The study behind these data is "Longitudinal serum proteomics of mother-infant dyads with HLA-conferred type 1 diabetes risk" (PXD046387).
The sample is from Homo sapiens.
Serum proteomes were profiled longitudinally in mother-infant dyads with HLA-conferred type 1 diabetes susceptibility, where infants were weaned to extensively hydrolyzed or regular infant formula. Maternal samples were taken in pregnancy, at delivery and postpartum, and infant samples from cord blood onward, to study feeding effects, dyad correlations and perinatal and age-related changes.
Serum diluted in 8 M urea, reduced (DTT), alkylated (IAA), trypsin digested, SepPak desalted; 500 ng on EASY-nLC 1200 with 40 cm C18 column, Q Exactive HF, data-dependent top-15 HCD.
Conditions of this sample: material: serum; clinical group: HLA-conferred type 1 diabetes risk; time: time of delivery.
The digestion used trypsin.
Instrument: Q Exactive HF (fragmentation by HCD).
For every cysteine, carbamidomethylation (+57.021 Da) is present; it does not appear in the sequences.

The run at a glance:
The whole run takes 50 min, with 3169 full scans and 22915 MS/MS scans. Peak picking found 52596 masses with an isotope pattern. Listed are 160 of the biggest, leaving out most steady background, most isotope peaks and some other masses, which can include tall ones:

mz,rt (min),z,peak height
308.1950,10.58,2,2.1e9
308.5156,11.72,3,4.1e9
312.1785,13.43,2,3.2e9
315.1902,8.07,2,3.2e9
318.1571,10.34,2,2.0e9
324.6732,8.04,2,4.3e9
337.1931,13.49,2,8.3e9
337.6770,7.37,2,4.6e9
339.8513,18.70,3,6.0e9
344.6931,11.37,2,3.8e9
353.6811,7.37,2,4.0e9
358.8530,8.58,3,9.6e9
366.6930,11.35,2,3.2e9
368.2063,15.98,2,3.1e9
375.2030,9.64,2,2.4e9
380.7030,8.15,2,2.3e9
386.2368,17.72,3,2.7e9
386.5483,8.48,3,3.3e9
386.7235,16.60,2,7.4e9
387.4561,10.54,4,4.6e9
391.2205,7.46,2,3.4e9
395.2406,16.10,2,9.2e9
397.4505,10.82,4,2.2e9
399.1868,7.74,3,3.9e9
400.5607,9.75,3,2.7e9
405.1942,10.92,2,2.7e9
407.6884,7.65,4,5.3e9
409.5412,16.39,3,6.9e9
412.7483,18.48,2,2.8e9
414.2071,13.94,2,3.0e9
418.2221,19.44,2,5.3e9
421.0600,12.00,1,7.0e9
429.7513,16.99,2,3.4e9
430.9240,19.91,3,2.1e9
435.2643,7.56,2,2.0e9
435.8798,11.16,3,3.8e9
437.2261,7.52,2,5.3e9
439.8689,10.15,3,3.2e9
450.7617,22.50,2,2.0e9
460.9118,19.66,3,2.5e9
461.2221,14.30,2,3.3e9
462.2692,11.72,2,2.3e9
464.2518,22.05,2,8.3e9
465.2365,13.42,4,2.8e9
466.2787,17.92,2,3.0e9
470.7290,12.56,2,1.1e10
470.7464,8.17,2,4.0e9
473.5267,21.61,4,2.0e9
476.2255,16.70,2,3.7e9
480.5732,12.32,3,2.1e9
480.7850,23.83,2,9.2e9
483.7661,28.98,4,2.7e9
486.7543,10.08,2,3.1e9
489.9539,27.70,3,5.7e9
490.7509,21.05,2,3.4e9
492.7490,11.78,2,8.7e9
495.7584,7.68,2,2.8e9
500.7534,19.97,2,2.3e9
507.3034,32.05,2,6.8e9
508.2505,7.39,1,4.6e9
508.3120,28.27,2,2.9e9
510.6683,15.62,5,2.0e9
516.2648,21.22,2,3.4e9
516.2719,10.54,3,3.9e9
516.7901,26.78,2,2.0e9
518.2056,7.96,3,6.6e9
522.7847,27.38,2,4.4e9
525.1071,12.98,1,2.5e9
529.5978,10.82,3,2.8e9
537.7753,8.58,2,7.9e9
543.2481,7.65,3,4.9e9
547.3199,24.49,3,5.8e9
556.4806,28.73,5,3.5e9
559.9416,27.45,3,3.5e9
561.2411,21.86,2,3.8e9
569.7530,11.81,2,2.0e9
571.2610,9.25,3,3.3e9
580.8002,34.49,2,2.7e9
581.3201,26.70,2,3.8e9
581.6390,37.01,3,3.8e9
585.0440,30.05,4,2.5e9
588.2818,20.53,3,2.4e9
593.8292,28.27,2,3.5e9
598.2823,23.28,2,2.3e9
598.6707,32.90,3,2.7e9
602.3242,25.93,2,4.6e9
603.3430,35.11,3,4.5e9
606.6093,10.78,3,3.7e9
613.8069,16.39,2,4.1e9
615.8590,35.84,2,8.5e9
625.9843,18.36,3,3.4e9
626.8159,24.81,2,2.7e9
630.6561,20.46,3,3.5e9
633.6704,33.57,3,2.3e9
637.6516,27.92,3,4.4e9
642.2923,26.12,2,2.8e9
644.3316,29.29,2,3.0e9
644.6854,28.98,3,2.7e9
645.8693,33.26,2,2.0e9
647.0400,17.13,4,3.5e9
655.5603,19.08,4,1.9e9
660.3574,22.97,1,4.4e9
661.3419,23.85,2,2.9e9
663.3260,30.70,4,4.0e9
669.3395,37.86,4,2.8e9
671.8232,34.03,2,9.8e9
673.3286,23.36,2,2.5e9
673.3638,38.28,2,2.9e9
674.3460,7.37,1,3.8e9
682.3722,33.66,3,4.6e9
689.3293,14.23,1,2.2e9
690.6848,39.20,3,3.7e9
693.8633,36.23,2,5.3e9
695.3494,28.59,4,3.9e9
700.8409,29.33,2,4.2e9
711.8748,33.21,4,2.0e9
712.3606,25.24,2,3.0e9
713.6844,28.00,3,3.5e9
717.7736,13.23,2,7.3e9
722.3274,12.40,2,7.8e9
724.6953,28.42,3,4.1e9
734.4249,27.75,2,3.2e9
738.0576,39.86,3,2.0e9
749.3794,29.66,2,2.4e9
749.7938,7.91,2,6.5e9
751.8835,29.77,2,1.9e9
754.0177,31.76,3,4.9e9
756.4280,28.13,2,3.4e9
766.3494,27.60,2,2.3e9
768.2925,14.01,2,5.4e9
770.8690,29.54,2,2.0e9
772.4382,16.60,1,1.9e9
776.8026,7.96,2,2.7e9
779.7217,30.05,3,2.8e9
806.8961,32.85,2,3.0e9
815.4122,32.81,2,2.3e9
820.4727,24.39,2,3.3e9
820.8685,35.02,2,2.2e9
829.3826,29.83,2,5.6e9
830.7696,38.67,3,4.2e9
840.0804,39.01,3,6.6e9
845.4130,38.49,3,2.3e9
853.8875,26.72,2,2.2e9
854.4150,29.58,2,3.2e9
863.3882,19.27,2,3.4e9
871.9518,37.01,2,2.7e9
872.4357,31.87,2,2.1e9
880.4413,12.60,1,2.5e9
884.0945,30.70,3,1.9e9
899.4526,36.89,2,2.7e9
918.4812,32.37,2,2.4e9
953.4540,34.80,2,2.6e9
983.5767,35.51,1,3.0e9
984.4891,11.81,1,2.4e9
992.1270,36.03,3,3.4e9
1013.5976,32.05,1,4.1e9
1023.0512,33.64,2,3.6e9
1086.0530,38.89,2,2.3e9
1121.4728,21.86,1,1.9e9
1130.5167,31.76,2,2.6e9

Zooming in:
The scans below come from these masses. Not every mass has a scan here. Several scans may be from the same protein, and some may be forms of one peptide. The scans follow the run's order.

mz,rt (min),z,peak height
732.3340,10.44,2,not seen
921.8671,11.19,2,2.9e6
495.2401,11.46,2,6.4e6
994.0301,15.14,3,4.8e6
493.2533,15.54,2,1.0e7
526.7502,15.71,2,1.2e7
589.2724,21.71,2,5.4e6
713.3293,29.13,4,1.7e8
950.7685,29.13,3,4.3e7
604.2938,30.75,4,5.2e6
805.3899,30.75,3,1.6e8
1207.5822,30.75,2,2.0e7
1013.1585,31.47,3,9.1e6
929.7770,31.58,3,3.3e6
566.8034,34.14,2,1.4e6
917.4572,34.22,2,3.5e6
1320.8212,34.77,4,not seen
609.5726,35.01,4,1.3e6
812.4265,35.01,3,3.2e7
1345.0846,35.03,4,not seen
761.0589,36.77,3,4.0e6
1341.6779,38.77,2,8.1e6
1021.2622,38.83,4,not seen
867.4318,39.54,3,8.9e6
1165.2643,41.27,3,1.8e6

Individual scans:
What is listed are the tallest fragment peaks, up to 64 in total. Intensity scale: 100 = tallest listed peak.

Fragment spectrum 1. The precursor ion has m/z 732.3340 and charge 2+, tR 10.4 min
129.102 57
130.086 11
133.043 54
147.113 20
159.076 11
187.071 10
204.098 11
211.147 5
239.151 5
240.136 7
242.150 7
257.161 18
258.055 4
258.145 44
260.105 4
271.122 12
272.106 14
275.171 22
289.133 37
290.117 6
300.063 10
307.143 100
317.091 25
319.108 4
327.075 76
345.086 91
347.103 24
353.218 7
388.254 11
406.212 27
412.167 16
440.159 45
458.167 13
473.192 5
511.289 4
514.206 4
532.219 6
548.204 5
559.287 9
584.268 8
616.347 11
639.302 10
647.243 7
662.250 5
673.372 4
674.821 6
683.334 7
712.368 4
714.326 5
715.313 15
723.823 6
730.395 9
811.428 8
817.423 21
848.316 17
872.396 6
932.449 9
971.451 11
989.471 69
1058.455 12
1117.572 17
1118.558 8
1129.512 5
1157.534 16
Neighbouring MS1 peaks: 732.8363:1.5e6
Match: DACKGDSGGPLVCK, probability 99%
Marked peaks: 147.11: y1; 307.14: y2; 406.21: y3; 616.35: y5; 673.37: y6; 730.40: y7; 817.42: y8; 932.45: y9; 989.47: y10; 1117.57: y11; 559.29: y11^2; 639.30: y12^2; 674.82: y13^2; 187.07: b2; 347.10: b3; 532.22: b5; 647.24: b6; 848.32: b9; 473.19: b10^2; 1058.46: b11; 1157.53: b12; 129.10: y1-18; 130.09: y1-17; 289.13: y2-18; 290.12: y2-17; 971.45: y10-18; 458.17: b4-17; 514.21: b5-18; 159.08: a2; 319.11: a3; 723.82: precursor-17^2; 260.11: VC internal; 133.04: immonium C(cam)

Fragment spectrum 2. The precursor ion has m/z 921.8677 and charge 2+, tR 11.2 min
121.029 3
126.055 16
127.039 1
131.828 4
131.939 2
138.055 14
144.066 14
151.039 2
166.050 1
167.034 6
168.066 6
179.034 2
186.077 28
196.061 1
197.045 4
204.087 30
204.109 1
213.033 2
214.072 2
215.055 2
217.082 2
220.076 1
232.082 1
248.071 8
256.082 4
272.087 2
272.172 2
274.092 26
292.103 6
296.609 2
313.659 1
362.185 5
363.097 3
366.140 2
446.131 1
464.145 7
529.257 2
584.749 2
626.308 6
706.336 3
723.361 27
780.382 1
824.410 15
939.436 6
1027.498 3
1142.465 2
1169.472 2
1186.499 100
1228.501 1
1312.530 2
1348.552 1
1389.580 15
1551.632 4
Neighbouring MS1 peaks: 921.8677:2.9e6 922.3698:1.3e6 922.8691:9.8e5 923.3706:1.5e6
Match: SCDTPPPCPR with O-linked sugar of composition HexNAc1Hex1NeuAc1 (+656.228 Da) (unlocalised), probability 90%
Marked peaks: 272.17: y2; 529.26: y4; 626.31: y5; 313.66: y5^2; 723.36: y6; 362.19: y6^2; 824.41: y7; 939.44: y8; 248.07: b2; 363.10: b3; 464.15: b4; 706.34: y6-17; 446.13: b4-18; 220.08: a2; 138.06: HexNAc fragment; 144.07: HexNAc fragment; 168.07: HexNAc-2H2O; 186.08: HexNAc-H2O; 204.09: HexNAc; 274.09: NeuAc-H2O; 292.10: NeuAc; 366.14: HexHexNAc; 1186.50: Y0; 1389.58: Y1; 217.08: DT internal

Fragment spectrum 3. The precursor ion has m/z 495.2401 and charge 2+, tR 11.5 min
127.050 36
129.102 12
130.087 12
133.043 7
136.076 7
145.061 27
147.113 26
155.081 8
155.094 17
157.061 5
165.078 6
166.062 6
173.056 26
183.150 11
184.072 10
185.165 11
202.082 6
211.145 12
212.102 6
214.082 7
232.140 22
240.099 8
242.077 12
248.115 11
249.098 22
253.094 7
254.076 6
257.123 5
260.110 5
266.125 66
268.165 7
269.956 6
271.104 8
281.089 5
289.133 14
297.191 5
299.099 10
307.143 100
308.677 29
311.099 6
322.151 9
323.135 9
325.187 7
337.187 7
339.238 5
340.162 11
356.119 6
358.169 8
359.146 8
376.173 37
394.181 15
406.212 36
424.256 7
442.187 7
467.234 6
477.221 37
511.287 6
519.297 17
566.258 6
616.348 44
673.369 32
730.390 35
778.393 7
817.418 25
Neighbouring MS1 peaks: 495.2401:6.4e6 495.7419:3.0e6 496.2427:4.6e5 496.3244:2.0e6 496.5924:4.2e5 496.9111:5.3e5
Compared with scan 1, the neutral mass is about 474.19 Da lighter. The peaks in common include scan 1's y1, y2, y3, y5, y6, y7 and y8. Shifted by that mass: that scan's b6 to 173.06 (b2 here).
Match: GDSGGPLVCK, probability 99%
Marked peaks: 147.11: y1; 307.14: y2; 406.21: y3; 519.30: y4; 616.35: y5; 308.68: y5^2; 673.37: y6; 337.19: y6^2; 730.39: y7; 817.42: y8; 173.06: b2; 129.10: y1-18; 130.09: y1-17; 289.13: y2-18; 242.08: b3-18; 299.10: b4-18; 356.12: b5-18; 566.26: b7-18; 145.06: a2; 155.08: GP internal; 183.15: PL-28 internal; 184.07: SGG-18 internal; 202.08: SGG internal; 211.15: PL internal; 212.10: GGP internal; 268.17: GPL internal; 325.19: GGPL internal; 133.04: immonium C(cam)

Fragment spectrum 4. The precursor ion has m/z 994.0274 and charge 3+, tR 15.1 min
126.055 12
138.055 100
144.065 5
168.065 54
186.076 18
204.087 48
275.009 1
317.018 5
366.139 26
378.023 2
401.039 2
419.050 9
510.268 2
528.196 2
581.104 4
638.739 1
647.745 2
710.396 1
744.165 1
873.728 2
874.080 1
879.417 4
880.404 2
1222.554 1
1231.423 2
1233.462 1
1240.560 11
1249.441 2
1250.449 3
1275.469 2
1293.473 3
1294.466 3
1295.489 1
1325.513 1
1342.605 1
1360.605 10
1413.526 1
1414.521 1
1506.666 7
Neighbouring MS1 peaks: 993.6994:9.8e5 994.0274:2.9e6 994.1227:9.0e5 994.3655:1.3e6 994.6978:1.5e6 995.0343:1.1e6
Match: unidentified

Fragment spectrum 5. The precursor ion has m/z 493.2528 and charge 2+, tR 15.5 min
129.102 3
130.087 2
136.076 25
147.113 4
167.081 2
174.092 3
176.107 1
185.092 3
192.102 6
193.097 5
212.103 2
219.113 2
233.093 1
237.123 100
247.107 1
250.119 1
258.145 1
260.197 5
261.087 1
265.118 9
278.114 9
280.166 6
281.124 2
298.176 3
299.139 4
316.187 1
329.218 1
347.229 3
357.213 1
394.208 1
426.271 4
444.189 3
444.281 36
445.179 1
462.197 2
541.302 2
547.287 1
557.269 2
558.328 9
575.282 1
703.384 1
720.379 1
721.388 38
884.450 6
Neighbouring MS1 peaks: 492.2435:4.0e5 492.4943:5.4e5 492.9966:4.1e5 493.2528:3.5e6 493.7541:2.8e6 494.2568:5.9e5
Match: TYYNPSLK, probability 99%
Marked peaks: 147.11: y1; 260.20: y2; 347.23: y3; 444.28: y4; 558.33: y5; 721.39: y6; 884.45: y7; 265.12: b2; 129.10: y1-18; 130.09: y1-17; 329.22: y3-18; 426.27: y4-18; 541.30: y5-17; 703.38: y6-18; 247.11: b2-18; 237.12: a2; 167.08: PS-18 internal; 185.09: PS internal; 212.10: NP internal; 250.12: YN-28 internal; 278.11: YN internal; 280.17: PSL-18 internal; 298.18: PSL internal; 462.20: YNPS internal; 136.08: immonium Y

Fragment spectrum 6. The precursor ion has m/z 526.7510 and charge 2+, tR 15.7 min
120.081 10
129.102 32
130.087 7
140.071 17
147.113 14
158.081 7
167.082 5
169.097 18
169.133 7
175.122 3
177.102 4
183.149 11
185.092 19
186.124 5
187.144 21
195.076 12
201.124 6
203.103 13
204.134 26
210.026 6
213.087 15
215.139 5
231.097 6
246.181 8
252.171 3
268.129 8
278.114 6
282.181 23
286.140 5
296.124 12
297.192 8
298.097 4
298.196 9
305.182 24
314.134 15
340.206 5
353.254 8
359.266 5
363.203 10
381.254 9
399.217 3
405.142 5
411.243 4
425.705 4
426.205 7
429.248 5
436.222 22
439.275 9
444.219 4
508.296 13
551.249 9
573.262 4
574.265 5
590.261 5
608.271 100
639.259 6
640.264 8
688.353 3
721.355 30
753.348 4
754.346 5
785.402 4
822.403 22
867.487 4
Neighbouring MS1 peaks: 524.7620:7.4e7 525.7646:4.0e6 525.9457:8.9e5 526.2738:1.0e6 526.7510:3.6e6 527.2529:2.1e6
Match: ETTLGDMTGK, probability 99%
Marked peaks: 147.11: y1; 204.13: y2; 305.18: y3; 436.22: y4; 551.25: y5; 608.27: y6; 721.36: y7; 822.40: y8; 231.10: b2; 129.10: y1-18; 130.09: y1-17; 186.12: y2-18; 590.26: y6-18; 296.12: y6-17^2; 213.09: b2-18; 314.13: b3-18; 203.10: a2; 187.14: TL-28 internal; 215.14: TL internal; 286.14: LGD internal; 405.14: GDMT internal

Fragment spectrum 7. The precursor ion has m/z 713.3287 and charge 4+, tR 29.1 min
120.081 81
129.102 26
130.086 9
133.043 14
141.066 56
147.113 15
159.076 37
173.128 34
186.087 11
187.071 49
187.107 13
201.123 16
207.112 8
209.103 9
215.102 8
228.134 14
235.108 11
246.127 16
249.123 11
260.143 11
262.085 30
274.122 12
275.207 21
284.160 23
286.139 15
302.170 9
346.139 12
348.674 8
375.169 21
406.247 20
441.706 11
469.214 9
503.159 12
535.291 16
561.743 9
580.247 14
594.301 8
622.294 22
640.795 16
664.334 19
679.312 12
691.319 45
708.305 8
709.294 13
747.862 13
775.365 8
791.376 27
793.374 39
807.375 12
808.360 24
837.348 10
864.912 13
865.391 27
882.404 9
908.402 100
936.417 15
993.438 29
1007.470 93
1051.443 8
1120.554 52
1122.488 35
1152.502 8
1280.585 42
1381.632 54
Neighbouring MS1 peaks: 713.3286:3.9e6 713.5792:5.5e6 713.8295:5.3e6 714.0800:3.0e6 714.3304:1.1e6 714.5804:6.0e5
Match: ADVQAHGEGQEFSITCLVDEEEMKK, probability 99%
Marked peaks: 147.11: y1; 275.21: y2; 406.25: y3; 535.29: y4; 664.33: y5; 793.37: y6; 908.40: y7; 1007.47: y8; 1120.55: y9; 1280.59: y10; 640.80: y10^2; 1381.63: y11; 691.32: y11^2; 747.86: y12^2; 791.38: y13^2; 864.91: y14^2; 187.07: b2; 286.14: b3; 622.29: b6; 679.31: b7; 808.36: b8; 993.44: b10; 1122.49: b11; 561.74: b11^2; 129.10: y1-18; 130.09: y1-17; 775.37: y6-18; 159.08: a2; 594.30: a6; 173.13: SI-28 internal; 186.09: GQ internal; 187.11: DV-28 internal; 201.12: SI internal; 207.11: FS-28 internal; 209.10: AH internal; 215.10: DV internal; 228.13: VQ internal; 235.11: FS internal; 246.13: CL-28 internal; 260.14: MK internal; 262.09: TC internal; 274.12: CL internal; 284.16: SIT-18 internal; 302.17: SIT internal; 375.17: ITC internal; 503.16: DEEE internal; 120.08: immonium F; 133.04: immonium C(cam)

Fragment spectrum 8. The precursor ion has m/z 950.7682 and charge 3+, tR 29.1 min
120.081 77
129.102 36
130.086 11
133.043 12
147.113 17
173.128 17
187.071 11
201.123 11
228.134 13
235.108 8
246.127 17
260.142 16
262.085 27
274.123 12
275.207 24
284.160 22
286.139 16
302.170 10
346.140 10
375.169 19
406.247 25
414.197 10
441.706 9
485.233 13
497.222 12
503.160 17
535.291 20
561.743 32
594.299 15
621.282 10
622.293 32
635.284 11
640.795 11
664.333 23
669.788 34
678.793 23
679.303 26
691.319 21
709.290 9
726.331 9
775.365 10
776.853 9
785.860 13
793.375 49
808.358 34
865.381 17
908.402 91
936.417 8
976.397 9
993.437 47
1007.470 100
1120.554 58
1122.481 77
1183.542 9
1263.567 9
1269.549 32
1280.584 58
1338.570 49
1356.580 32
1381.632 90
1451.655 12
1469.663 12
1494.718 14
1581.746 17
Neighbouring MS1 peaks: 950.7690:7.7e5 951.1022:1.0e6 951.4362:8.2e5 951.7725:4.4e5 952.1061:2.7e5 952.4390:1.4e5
Same neutral mass as scan 7, at another charge and at about the same time. The peaks in common include scan 7's y6, y7, y8, y9, y10, y10^2, y11 and y11^2.
Match: ADVQAHGEGQEFSITCLVDEEEMKK, probability 99%
Marked peaks: 147.11: y1; 275.21: y2; 406.25: y3; 535.29: y4; 664.33: y5; 793.38: y6; 908.40: y7; 1007.47: y8; 1120.55: y9; 1280.58: y10; 640.80: y10^2; 1381.63: y11; 691.32: y11^2; 1494.72: y12; 1581.75: y13; 1183.54: y20^2; 187.07: b2; 286.14: b3; 414.20: b4; 485.23: b5; 622.29: b6; 808.36: b8; 865.38: b9; 993.44: b10; 497.22: b10^2; 1122.48: b11; 561.74: b11^2; 1269.55: b12; 1356.58: b13; 678.79: b13^2; 1469.66: b14; 785.86: b15^2; 129.10: y1-18; 130.09: y1-17; 775.37: y6-18; 1263.57: y10-17; 1338.57: b13-18; 669.79: b13-18^2; 1451.66: b14-18; 726.33: b14-18^2; 776.85: b15-18^2; 594.30: a6; 173.13: SI-28 internal; 201.12: SI internal; 228.13: VQ internal; 235.11: FS internal; 246.13: CL-28 internal; 260.14: MK internal; 262.09: TC internal; 274.12: CL internal; 284.16: SIT-18 internal; 302.17: SIT internal; 375.17: ITC internal; 503.16: DEEE internal; 120.08: immonium F; 133.04: immonium C(cam)

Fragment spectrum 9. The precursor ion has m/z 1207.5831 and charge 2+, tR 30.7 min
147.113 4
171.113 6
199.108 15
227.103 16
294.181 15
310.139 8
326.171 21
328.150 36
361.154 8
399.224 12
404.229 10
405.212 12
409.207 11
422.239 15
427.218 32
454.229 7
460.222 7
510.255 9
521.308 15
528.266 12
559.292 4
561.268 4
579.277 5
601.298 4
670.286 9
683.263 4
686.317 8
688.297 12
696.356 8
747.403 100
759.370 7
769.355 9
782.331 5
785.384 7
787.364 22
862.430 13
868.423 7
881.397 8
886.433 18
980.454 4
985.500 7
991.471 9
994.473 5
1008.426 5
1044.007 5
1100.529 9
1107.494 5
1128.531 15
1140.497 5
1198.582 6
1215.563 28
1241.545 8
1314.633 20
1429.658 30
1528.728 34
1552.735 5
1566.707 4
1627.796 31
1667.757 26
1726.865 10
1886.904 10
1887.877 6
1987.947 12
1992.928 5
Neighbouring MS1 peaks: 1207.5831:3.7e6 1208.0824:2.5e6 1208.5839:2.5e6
Match: TPEVTCVVVDVSHEDPEVQFK, probability 99%
Marked peaks: 147.11: y1; 294.18: y2; 422.24: y3; 521.31: y4; 747.40: y6; 862.43: y7; 991.47: y8; 1128.53: y9; 1215.56: y10; 1314.63: y11; 1429.66: y12; 1528.73: y13; 1627.80: y14; 1726.87: y15; 1886.90: y16; 1987.95: y17; 994.47: y17^2; 1044.01: y18^2; 199.11: b2; 328.15: b3; 427.22: b4; 528.27: b5; 688.30: b6; 787.36: b7; 886.43: b8; 985.50: b9; 1100.53: b10; 1552.74: b14; 1667.76: b15; 1992.93: b18; 404.23: y3-18; 405.21: y3-17; 310.14: b3-18; 409.21: b4-18; 510.26: b5-18; 670.29: b6-18; 769.36: b7-18; 868.42: b8-18; 171.11: a2; 399.22: a4; 759.37: a7; 1198.58: precursor-18^2; 227.10: PE internal; 326.17: PEV internal; 361.15: VTC internal; 454.23: PEVQ internal; 460.22: VTCV internal; 601.30: PEVQF internal; 686.32: PEVTCV internal

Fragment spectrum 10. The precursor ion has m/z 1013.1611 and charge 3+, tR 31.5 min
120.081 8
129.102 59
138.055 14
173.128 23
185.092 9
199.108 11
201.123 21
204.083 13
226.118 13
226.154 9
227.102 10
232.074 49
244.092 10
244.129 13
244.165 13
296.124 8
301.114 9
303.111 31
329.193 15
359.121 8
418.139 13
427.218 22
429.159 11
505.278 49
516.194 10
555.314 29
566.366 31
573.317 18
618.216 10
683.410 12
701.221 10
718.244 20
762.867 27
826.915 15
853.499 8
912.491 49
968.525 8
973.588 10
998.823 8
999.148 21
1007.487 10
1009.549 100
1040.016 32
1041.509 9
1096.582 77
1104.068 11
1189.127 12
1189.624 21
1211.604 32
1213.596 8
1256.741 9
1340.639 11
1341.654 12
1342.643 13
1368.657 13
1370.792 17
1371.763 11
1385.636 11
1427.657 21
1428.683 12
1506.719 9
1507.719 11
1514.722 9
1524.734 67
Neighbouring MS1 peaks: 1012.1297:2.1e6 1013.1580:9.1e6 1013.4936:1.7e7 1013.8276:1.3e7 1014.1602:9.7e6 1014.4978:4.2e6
Match: [+43.0058]-GMADQDGLKPTIDKPSEDSPPLEMLGPR, probability 90%
Marked peaks: 329.19: y3; 573.32: y5; 912.49: y8; 1009.55: y9; 505.28: y9^2; 1096.58: y10; 1211.60: y11; 1340.64: y12; 1524.73: y14; 762.87: y14^2; 826.92: y15^2; 1040.02: y19^2; 1104.07: y20^2; 1189.13: y22^2; 232.07: b2; 303.11: b3; 418.14: b4; 718.24: b7; 1385.64: b13; 1506.72: y14-18; 1507.72: y14-17; 701.22: b7-17; 204.08: a2; 1007.49: precursor-17^3; 185.09: PS internal; 199.11: PT internal; 226.15: KP internal; 244.09: DQ internal; 244.13: DK internal; 301.11: QDG internal; 359.12: DQD internal; 427.22: PTID internal; 429.16: PSED internal; 516.19: PSEDS internal; 555.31: PTIDK internal; 1189.62: y22^2+i

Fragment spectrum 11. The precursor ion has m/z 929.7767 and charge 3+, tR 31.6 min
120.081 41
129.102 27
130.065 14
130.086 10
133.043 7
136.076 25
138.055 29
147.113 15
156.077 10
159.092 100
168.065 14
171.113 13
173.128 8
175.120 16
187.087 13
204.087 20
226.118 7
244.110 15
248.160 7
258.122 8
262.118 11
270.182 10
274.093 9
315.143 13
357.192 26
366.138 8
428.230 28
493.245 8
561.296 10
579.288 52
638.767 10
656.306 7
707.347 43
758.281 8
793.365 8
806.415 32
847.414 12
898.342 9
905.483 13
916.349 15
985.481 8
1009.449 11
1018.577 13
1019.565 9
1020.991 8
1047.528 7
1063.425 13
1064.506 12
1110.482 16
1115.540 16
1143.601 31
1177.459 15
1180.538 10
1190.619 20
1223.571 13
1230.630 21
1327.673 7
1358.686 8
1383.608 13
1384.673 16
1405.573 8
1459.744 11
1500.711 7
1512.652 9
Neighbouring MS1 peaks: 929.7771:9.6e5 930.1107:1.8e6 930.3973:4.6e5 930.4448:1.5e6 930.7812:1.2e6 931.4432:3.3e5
Match: LGWAMTSADLNQDGHGDLVVGAPGYSR, probability 99%
Marked peaks: 175.12: y1; 579.29: y5; 707.35: y7; 806.42: y8; 905.48: y9; 1018.58: y10; 1190.62: y12; 1327.67: y13; 985.48: y19^2; 1020.99: y20^2; 1064.51: y21^2; 171.11: b2; 357.19: b3; 428.23: b4; 226.12: GAP internal; 258.12: WA internal; 315.14: GWA internal; 136.08: immonium Y; 159.09: immonium W

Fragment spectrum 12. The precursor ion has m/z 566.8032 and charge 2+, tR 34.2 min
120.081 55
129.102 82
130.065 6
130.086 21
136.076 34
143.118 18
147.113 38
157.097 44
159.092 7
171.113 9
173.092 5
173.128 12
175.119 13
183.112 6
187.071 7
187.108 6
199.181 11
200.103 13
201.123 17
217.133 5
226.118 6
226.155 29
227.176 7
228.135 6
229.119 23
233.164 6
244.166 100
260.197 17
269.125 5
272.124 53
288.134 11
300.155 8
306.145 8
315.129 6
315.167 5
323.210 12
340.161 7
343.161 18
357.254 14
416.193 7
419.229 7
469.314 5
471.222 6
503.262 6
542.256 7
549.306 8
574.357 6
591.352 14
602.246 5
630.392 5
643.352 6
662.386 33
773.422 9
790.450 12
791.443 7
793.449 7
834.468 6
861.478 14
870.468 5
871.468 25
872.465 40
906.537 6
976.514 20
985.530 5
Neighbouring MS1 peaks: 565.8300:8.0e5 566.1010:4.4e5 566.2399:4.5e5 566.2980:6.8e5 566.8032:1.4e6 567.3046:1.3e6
Match: [+43.0058]-LDAQASFLPK, probability 90%
Marked peaks: 147.11: y1; 244.17: y2; 357.25: y3; 591.35: y5; 662.39: y6; 790.45: y7; 861.48: y8; 976.51: y9; 157.10: b1; 272.12: b2; 343.16: b3; 471.22: b4; 542.26: b5; 130.09: y1-17; 226.16: y2-18; 773.42: y7-17; 129.10: a1; 315.17: a3; 187.07: DA internal; 200.10: AQ internal; 288.13: ASF-18 internal; 306.15: ASF internal; 315.13: DAQ internal; 419.23: ASFL internal; 120.08: immonium F

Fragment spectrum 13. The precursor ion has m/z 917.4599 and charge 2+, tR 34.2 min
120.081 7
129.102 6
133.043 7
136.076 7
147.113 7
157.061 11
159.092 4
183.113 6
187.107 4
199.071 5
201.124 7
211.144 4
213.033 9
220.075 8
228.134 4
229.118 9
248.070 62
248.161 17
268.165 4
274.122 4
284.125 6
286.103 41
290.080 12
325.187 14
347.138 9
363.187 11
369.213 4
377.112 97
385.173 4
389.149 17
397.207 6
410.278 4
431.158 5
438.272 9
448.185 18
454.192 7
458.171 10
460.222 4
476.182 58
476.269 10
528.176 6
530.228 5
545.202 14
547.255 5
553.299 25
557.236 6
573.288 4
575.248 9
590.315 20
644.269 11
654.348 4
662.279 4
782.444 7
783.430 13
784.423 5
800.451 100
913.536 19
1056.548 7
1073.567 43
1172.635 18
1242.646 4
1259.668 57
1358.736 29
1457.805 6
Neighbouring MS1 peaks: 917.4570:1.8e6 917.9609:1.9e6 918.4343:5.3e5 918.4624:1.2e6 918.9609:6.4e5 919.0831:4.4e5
Match: SCEVVSVCLPLNLDTK, probability 99%
Marked peaks: 147.11: y1; 248.16: y2; 363.19: y3; 476.27: y4; 590.32: y5; 800.45: y7; 913.54: y8; 1073.57: y9; 1172.64: y10; 1259.67: y11; 1358.74: y12; 1457.81: y13; 248.07: b2; 377.11: b3; 476.18: b4; 575.25: b5; 662.28: b6; 129.10: y1-18; 573.29: y5-17; 782.44: y7-18; 783.43: y7-17; 1056.55: y9-17; 1242.65: y11-17; 458.17: b4-18; 557.24: b5-18; 644.27: b6-18; 220.08: a2; 448.19: a4; 547.26: a5; 187.11: VS internal; 201.12: EV-28 internal; 211.14: LP internal; 228.13: LN internal; 229.12: EV internal; 274.12: CL internal; 290.08: CE internal; 325.19: PLN internal; 347.14: SVC internal; 389.15: CEV internal; 438.27: LPLN internal; 460.22: SVCL internal; 553.30: PLNLD internal; 654.35: PLNLDT internal; 133.04: immonium C(cam)

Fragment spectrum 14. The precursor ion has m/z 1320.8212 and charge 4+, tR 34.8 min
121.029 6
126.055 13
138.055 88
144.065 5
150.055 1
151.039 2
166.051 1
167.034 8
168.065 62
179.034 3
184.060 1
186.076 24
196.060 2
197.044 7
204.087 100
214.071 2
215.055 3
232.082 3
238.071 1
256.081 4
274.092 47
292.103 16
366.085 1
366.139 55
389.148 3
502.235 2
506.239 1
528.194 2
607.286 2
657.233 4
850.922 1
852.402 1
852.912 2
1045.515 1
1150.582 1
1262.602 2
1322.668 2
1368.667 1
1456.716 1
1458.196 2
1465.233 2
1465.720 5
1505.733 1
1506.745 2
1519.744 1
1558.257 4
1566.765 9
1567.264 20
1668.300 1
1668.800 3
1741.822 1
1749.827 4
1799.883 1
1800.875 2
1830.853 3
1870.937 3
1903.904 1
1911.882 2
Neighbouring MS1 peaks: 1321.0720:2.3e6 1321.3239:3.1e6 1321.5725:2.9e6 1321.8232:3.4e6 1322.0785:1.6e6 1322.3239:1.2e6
Match: ICDLLVANNHFAHFFAPQNLTNMNK, glycosylated (about 2351 Da of glycan, composition uncertain), probability 90%
Marked peaks: 506.24: y4; 607.29: y5; 389.15: b3; 502.24: b4; 1150.58: b10; 1368.67: b12; 1505.73: b13; 1799.88: b15; 1870.94: b16; 138.06: HexNAc fragment; 144.07: HexNAc fragment; 168.07: HexNAc-2H2O; 186.08: HexNAc-H2O; 204.09: HexNAc; 366.14: HexHexNAc; 528.19: Hex2HexNAc; 1465.23: Y0^2; 1566.77: Y1^2; 1668.30: Y2^2; 1506.75: b13+i; 1567.26: Y1^2+i; 1668.80: Y2^2+i; 1800.88: b15+i

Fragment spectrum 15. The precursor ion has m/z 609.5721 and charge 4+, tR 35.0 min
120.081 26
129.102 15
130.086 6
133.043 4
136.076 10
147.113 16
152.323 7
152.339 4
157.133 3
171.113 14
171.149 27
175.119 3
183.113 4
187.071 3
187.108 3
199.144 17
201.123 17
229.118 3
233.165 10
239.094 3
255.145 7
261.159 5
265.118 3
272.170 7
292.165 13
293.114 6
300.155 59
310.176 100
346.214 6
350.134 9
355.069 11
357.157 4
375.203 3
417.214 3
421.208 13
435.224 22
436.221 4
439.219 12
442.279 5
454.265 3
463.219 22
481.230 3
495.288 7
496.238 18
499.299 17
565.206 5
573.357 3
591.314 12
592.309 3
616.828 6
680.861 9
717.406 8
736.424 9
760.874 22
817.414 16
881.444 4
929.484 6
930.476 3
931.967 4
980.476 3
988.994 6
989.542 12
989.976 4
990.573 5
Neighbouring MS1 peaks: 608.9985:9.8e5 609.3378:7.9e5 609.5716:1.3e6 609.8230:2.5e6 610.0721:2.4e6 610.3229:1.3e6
Match: VVFLNTQLCQFRPDAFGGLPR, probability 99%
Marked peaks: 175.12: y1; 272.17: y2; 442.28: y4; 499.30: y5; 717.41: y7; 929.48: y9; 616.83: y11^2; 680.86: y12^2; 760.87: y13^2; 817.41: y14^2; 881.44: y15^2; 931.97: y16^2; 988.99: y17^2; 199.14: b2; 346.21: b3; 255.15: y2-17; 980.48: y17-17^2; 171.15: a2; 375.20: FLN internal; 120.08: immonium F; 133.04: immonium C(cam)

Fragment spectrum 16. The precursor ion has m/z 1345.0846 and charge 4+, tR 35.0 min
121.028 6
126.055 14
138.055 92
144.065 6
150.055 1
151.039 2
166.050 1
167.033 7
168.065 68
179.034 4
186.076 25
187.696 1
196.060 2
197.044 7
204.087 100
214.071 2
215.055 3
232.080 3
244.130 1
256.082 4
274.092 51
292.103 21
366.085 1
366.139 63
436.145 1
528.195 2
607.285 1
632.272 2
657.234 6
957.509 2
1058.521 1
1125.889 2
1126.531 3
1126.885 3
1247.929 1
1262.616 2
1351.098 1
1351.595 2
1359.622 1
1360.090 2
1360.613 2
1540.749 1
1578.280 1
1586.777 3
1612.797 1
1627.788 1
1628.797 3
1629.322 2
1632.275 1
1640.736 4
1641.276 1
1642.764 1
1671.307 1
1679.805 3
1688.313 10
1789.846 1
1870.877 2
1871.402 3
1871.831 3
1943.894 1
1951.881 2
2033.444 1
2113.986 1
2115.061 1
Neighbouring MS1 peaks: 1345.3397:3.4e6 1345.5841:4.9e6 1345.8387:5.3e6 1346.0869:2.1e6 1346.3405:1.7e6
Match: DKICDLLVANNHFAHFFAPQN[+2204.7724]LTNMNK, probability 90%
Marked peaks: 607.29: y5; 244.13: b2; 632.27: b5; 957.51: b8; 1540.75: b13; 2113.99: b18; 1262.62: y22-17^2; 138.06: HexNAc fragment; 144.07: HexNAc fragment; 168.07: HexNAc-2H2O; 186.08: HexNAc-H2O; 204.09: HexNAc; 274.09: NeuAc-H2O; 292.10: NeuAc; 366.14: HexHexNAc; 528.20: Hex2HexNAc; 657.23: HexHexNAcNeuAc; 1125.89: Y1^3; 1586.78: Y0^2; 1688.31: Y1^2; 1789.85: Y2^2; 1870.88: Y3^2; 1951.88: Y4^2

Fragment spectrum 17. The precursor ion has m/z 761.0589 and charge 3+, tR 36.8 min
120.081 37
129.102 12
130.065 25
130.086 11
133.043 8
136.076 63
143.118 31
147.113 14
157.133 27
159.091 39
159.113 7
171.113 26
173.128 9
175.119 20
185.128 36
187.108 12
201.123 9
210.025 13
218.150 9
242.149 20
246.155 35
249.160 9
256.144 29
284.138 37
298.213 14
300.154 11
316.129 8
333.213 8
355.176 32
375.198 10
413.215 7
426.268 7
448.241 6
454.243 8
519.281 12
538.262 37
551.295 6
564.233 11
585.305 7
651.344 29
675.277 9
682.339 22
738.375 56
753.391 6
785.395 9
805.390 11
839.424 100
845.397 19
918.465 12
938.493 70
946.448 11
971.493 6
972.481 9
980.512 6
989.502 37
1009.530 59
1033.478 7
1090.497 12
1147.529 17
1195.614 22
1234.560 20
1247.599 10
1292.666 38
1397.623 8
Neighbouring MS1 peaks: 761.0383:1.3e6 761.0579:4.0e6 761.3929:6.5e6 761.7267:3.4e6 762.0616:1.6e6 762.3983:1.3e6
Match: AILQSGSFNAPWAVTSLYEAR, probability 99%
Marked peaks: 175.12: y1; 246.16: y2; 375.20: y3; 538.26: y4; 651.34: y5; 738.38: y6; 839.42: y7; 938.49: y8; 1009.53: y9; 1195.61: y10; 1292.67: y11; 185.13: b2; 298.21: b3; 426.27: b4; 918.47: b9; 989.50: b10; 971.49: b10-18; 972.48: b10-17; 157.13: a2; 143.12: AV-28 internal; 171.11: AV internal; 173.13: VT-28 internal; 201.12: VT internal; 242.15: LQ internal; 256.14: PW-28 internal; 284.14: PW internal; 355.18: APW internal; 454.24: PWAV internal; 120.08: immonium F; 136.08: immonium Y; 159.09: immonium W

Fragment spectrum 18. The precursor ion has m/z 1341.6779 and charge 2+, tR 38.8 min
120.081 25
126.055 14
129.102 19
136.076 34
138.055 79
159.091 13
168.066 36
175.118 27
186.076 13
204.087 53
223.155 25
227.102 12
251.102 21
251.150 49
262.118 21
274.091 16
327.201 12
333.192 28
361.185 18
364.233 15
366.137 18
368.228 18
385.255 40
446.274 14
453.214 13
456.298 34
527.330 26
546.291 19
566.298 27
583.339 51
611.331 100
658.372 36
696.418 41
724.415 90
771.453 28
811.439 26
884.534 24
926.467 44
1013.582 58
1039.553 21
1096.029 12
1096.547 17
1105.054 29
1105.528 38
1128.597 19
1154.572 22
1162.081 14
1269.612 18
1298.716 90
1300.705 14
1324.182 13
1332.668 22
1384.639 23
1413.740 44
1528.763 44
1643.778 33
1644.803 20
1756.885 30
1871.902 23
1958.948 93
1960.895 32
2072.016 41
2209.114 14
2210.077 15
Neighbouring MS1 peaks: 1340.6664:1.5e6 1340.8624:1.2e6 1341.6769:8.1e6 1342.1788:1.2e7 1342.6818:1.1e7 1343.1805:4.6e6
Match: FGGVLHLSDLDDDGLDEIIMAAPLR, probability 99%
Marked peaks: 175.12: y1; 385.26: y3; 456.30: y4; 527.33: y5; 658.37: y6; 771.45: y7; 884.53: y8; 1013.58: y9; 1128.60: y10; 1298.72: y12; 1413.74: y13; 1528.76: y14; 1643.78: y15; 1756.89: y16; 1871.90: y17; 1958.95: y18; 2072.02: y19; 2209.11: y20; 1105.05: y20^2; 262.12: b3; 361.19: b4; 611.33: b6; 724.42: b7; 811.44: b8; 926.47: b9; 1039.55: b10; 1154.57: b11; 1269.61: b12; 1384.64: b13; 368.23: y3-17; 1096.03: y20-18^2; 1096.55: y20-17^2; 333.19: a4; 583.34: a6; 696.42: a7; 1332.67: precursor-18^2; 223.16: LH-28 internal; 251.15: LH internal; 327.20: GGVL internal; 364.23: LHL internal; 120.08: immonium F

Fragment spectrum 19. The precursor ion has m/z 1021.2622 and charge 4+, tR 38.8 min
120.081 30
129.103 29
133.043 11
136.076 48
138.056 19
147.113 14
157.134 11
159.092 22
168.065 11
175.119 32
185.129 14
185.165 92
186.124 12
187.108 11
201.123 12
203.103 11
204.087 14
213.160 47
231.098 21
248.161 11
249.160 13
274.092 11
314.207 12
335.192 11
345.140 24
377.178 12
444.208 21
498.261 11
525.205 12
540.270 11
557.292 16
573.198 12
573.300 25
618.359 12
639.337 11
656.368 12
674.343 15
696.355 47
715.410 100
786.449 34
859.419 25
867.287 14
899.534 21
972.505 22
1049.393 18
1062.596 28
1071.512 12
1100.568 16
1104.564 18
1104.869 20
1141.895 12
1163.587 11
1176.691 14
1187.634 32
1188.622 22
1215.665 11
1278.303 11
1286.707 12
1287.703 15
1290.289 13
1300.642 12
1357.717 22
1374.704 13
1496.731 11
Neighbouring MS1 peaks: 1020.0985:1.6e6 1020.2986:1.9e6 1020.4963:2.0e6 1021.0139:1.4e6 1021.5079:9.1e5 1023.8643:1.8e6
Match: VITENVIVDCSHIQFLEMYGEMLAVSKLYPTYSTK picked at isotope +3, probability 85%
Marked peaks: 147.11: y1; 248.16: y2; 335.19: y3; 498.26: y4; 696.36: y6; 859.42: y7; 972.51: y8; 1187.63: y10; 1286.71: y11; 1141.90: y29^3; 213.16: b2; 314.21: b3; 557.29: b5; 656.37: b6; 129.10: y1-18; 159.09: y3-18^2; 540.27: b5-17; 639.34: b6-17; 185.17: a2; 157.13: LA-28 internal; 185.13: LA internal; 187.11: VS internal; 203.10: TE-28 internal; 231.10: TE internal; 345.14: TEN internal; 444.21: TENV internal; 120.08: immonium F; 133.04: immonium C(cam); 136.08: immonium Y; 1287.70: y11+i

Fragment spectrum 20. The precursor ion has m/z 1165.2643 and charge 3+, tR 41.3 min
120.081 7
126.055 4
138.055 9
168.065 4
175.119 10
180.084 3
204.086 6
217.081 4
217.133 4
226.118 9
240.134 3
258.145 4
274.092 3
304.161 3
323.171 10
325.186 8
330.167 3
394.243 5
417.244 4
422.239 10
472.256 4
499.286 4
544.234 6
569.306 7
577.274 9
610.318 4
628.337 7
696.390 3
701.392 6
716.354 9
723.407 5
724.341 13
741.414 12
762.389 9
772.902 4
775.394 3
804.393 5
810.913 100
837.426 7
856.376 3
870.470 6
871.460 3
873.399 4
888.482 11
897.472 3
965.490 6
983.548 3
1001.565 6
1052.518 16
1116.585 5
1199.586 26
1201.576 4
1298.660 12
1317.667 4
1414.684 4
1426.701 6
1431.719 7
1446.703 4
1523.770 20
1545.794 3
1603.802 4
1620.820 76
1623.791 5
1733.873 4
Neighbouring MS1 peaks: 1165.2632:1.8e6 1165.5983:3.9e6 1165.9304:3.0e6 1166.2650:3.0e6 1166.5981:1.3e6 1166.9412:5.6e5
Match: LGSLQELFLDSNNISELPPQVFSQLFCLER, probability 99%
Marked peaks: 175.12: y1; 304.16: y2; 417.24: y3; 577.27: y4; 724.34: y5; 837.43: y6; 965.49: y7; 1052.52: y8; 1199.59: y9; 1298.66: y10; 1426.70: y11; 1523.77: y12; 762.39: y12^2; 1620.82: y13; 810.91: y13^2; 258.15: b3; 499.29: b5; 628.34: b6; 741.41: b7; 888.48: b8; 1001.57: b9; 1116.59: b10; 1317.67: b12; 1431.72: b13; 1603.80: y13-17; 240.13: b3-18; 610.32: b6-18; 723.41: b7-18; 870.47: b8-18; 871.46: b8-17; 983.55: b9-18; 1414.68: b13-17; 217.08: SE internal; 226.12: PQ internal; 323.17: PPQ internal; 325.19: PQV internal; 330.17: ISE internal; 422.24: PPQV internal; 472.26: PQVF internal; 569.31: PPQVF internal; 120.08: immonium F

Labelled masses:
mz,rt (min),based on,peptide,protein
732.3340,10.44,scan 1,DACKGDSGGPLVCK,KLKB1
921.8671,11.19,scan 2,SCDTPPPCPR with O-linked sugar of composition HexNAc1Hex1NeuAc1 (+656.228 Da) (unlocalised),IGHG3
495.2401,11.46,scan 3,GDSGGPLVCK,KLKB1 (or a close relative)
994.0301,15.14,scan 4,no label,-
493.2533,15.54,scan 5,TYYNPSLK,IGHV4-28 (or a close relative)
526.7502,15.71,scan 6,ETTLGDMTGK,GPLD1
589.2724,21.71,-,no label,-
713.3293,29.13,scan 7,ADVQAHGEGQEFSITCLVDEEEMKK,ITIH1
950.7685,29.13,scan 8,ADVQAHGEGQEFSITCLVDEEEMKK,ITIH1
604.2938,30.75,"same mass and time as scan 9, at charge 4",TPEVTCVVVDVSHEDPEVQFK,IGHG3
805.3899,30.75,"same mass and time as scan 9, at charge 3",TPEVTCVVVDVSHEDPEVQFK,IGHG3
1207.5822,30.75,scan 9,TPEVTCVVVDVSHEDPEVQFK,IGHG3
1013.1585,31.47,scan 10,[+43.0058]-GMADQDGLKPTIDKPSEDSPPLEMLGPR,ITIH1
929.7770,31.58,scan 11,LGWAMTSADLNQDGHGDLVVGAPGYSR,GPLD1
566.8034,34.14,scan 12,[+43.0058]-LDAQASFLPK,ITIH1
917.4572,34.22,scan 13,SCEVVSVCLPLNLDTK,PROS1
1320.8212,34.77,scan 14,"ICDLLVANNHFAHFFAPQNLTNMNK with an N-glycan of about 2351 Da, composition not settled",ITIH1
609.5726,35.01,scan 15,VVFLNTQLCQFRPDAFGGLPR,CPN2
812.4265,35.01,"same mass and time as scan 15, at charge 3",VVFLNTQLCQFRPDAFGGLPR,CPN2
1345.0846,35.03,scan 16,DKICDLLVANNHFAHFFAPQN[+2204.7724]LTNMNK,ITIH1
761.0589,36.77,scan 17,AILQSGSFNAPWAVTSLYEAR,BCHE
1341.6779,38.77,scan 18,FGGVLHLSDLDDDGLDEIIMAAPLR,GPLD1
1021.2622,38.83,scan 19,VITENVIVDCSHIQFLEMYGEMLAVSKLYPTYSTK picked at isotope +3,GPLD1
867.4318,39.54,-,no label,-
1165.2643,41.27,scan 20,LGSLQELFLDSNNISELPPQVFSQLFCLER,CPN2

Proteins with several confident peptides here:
- Scans 1 and 3: 2 peptides of Plasma kallikrein (KLKB1, P03952). These scans cover residues 572-585 of its 638 residues. 1 of the peptides could also come from a close relative.
- Scans 2 and 9: 2 peptides of Immunoglobulin heavy constant gamma 3 (IGHG3, P01860). These scans cover residues 119-128 and 186-206 of its 446 residues.
- Scans 6, 11, 18 and 19: 4 peptides of Phosphatidylinositol-glycan-specific phospholipase D (GPLD1, P80108). These scans cover residues 201-235, 381-407, 718-742 and 765-774 of its 840 residues.
- Scans 7, 8, 10, 12, 14 and 16: 5 peptides of Inter-alpha-trypsin inhibitor heavy chain H1 (ITIH1, P19827). These scans cover residues 205-214, 265-291, 525-549 and 613-640 of its 911 residues.
- Scans 15 and 20: 2 peptides of Carboxypeptidase N subunit 2 (CPN2, P22792). These scans cover residues 78-98 and 216-245 of its 545 residues.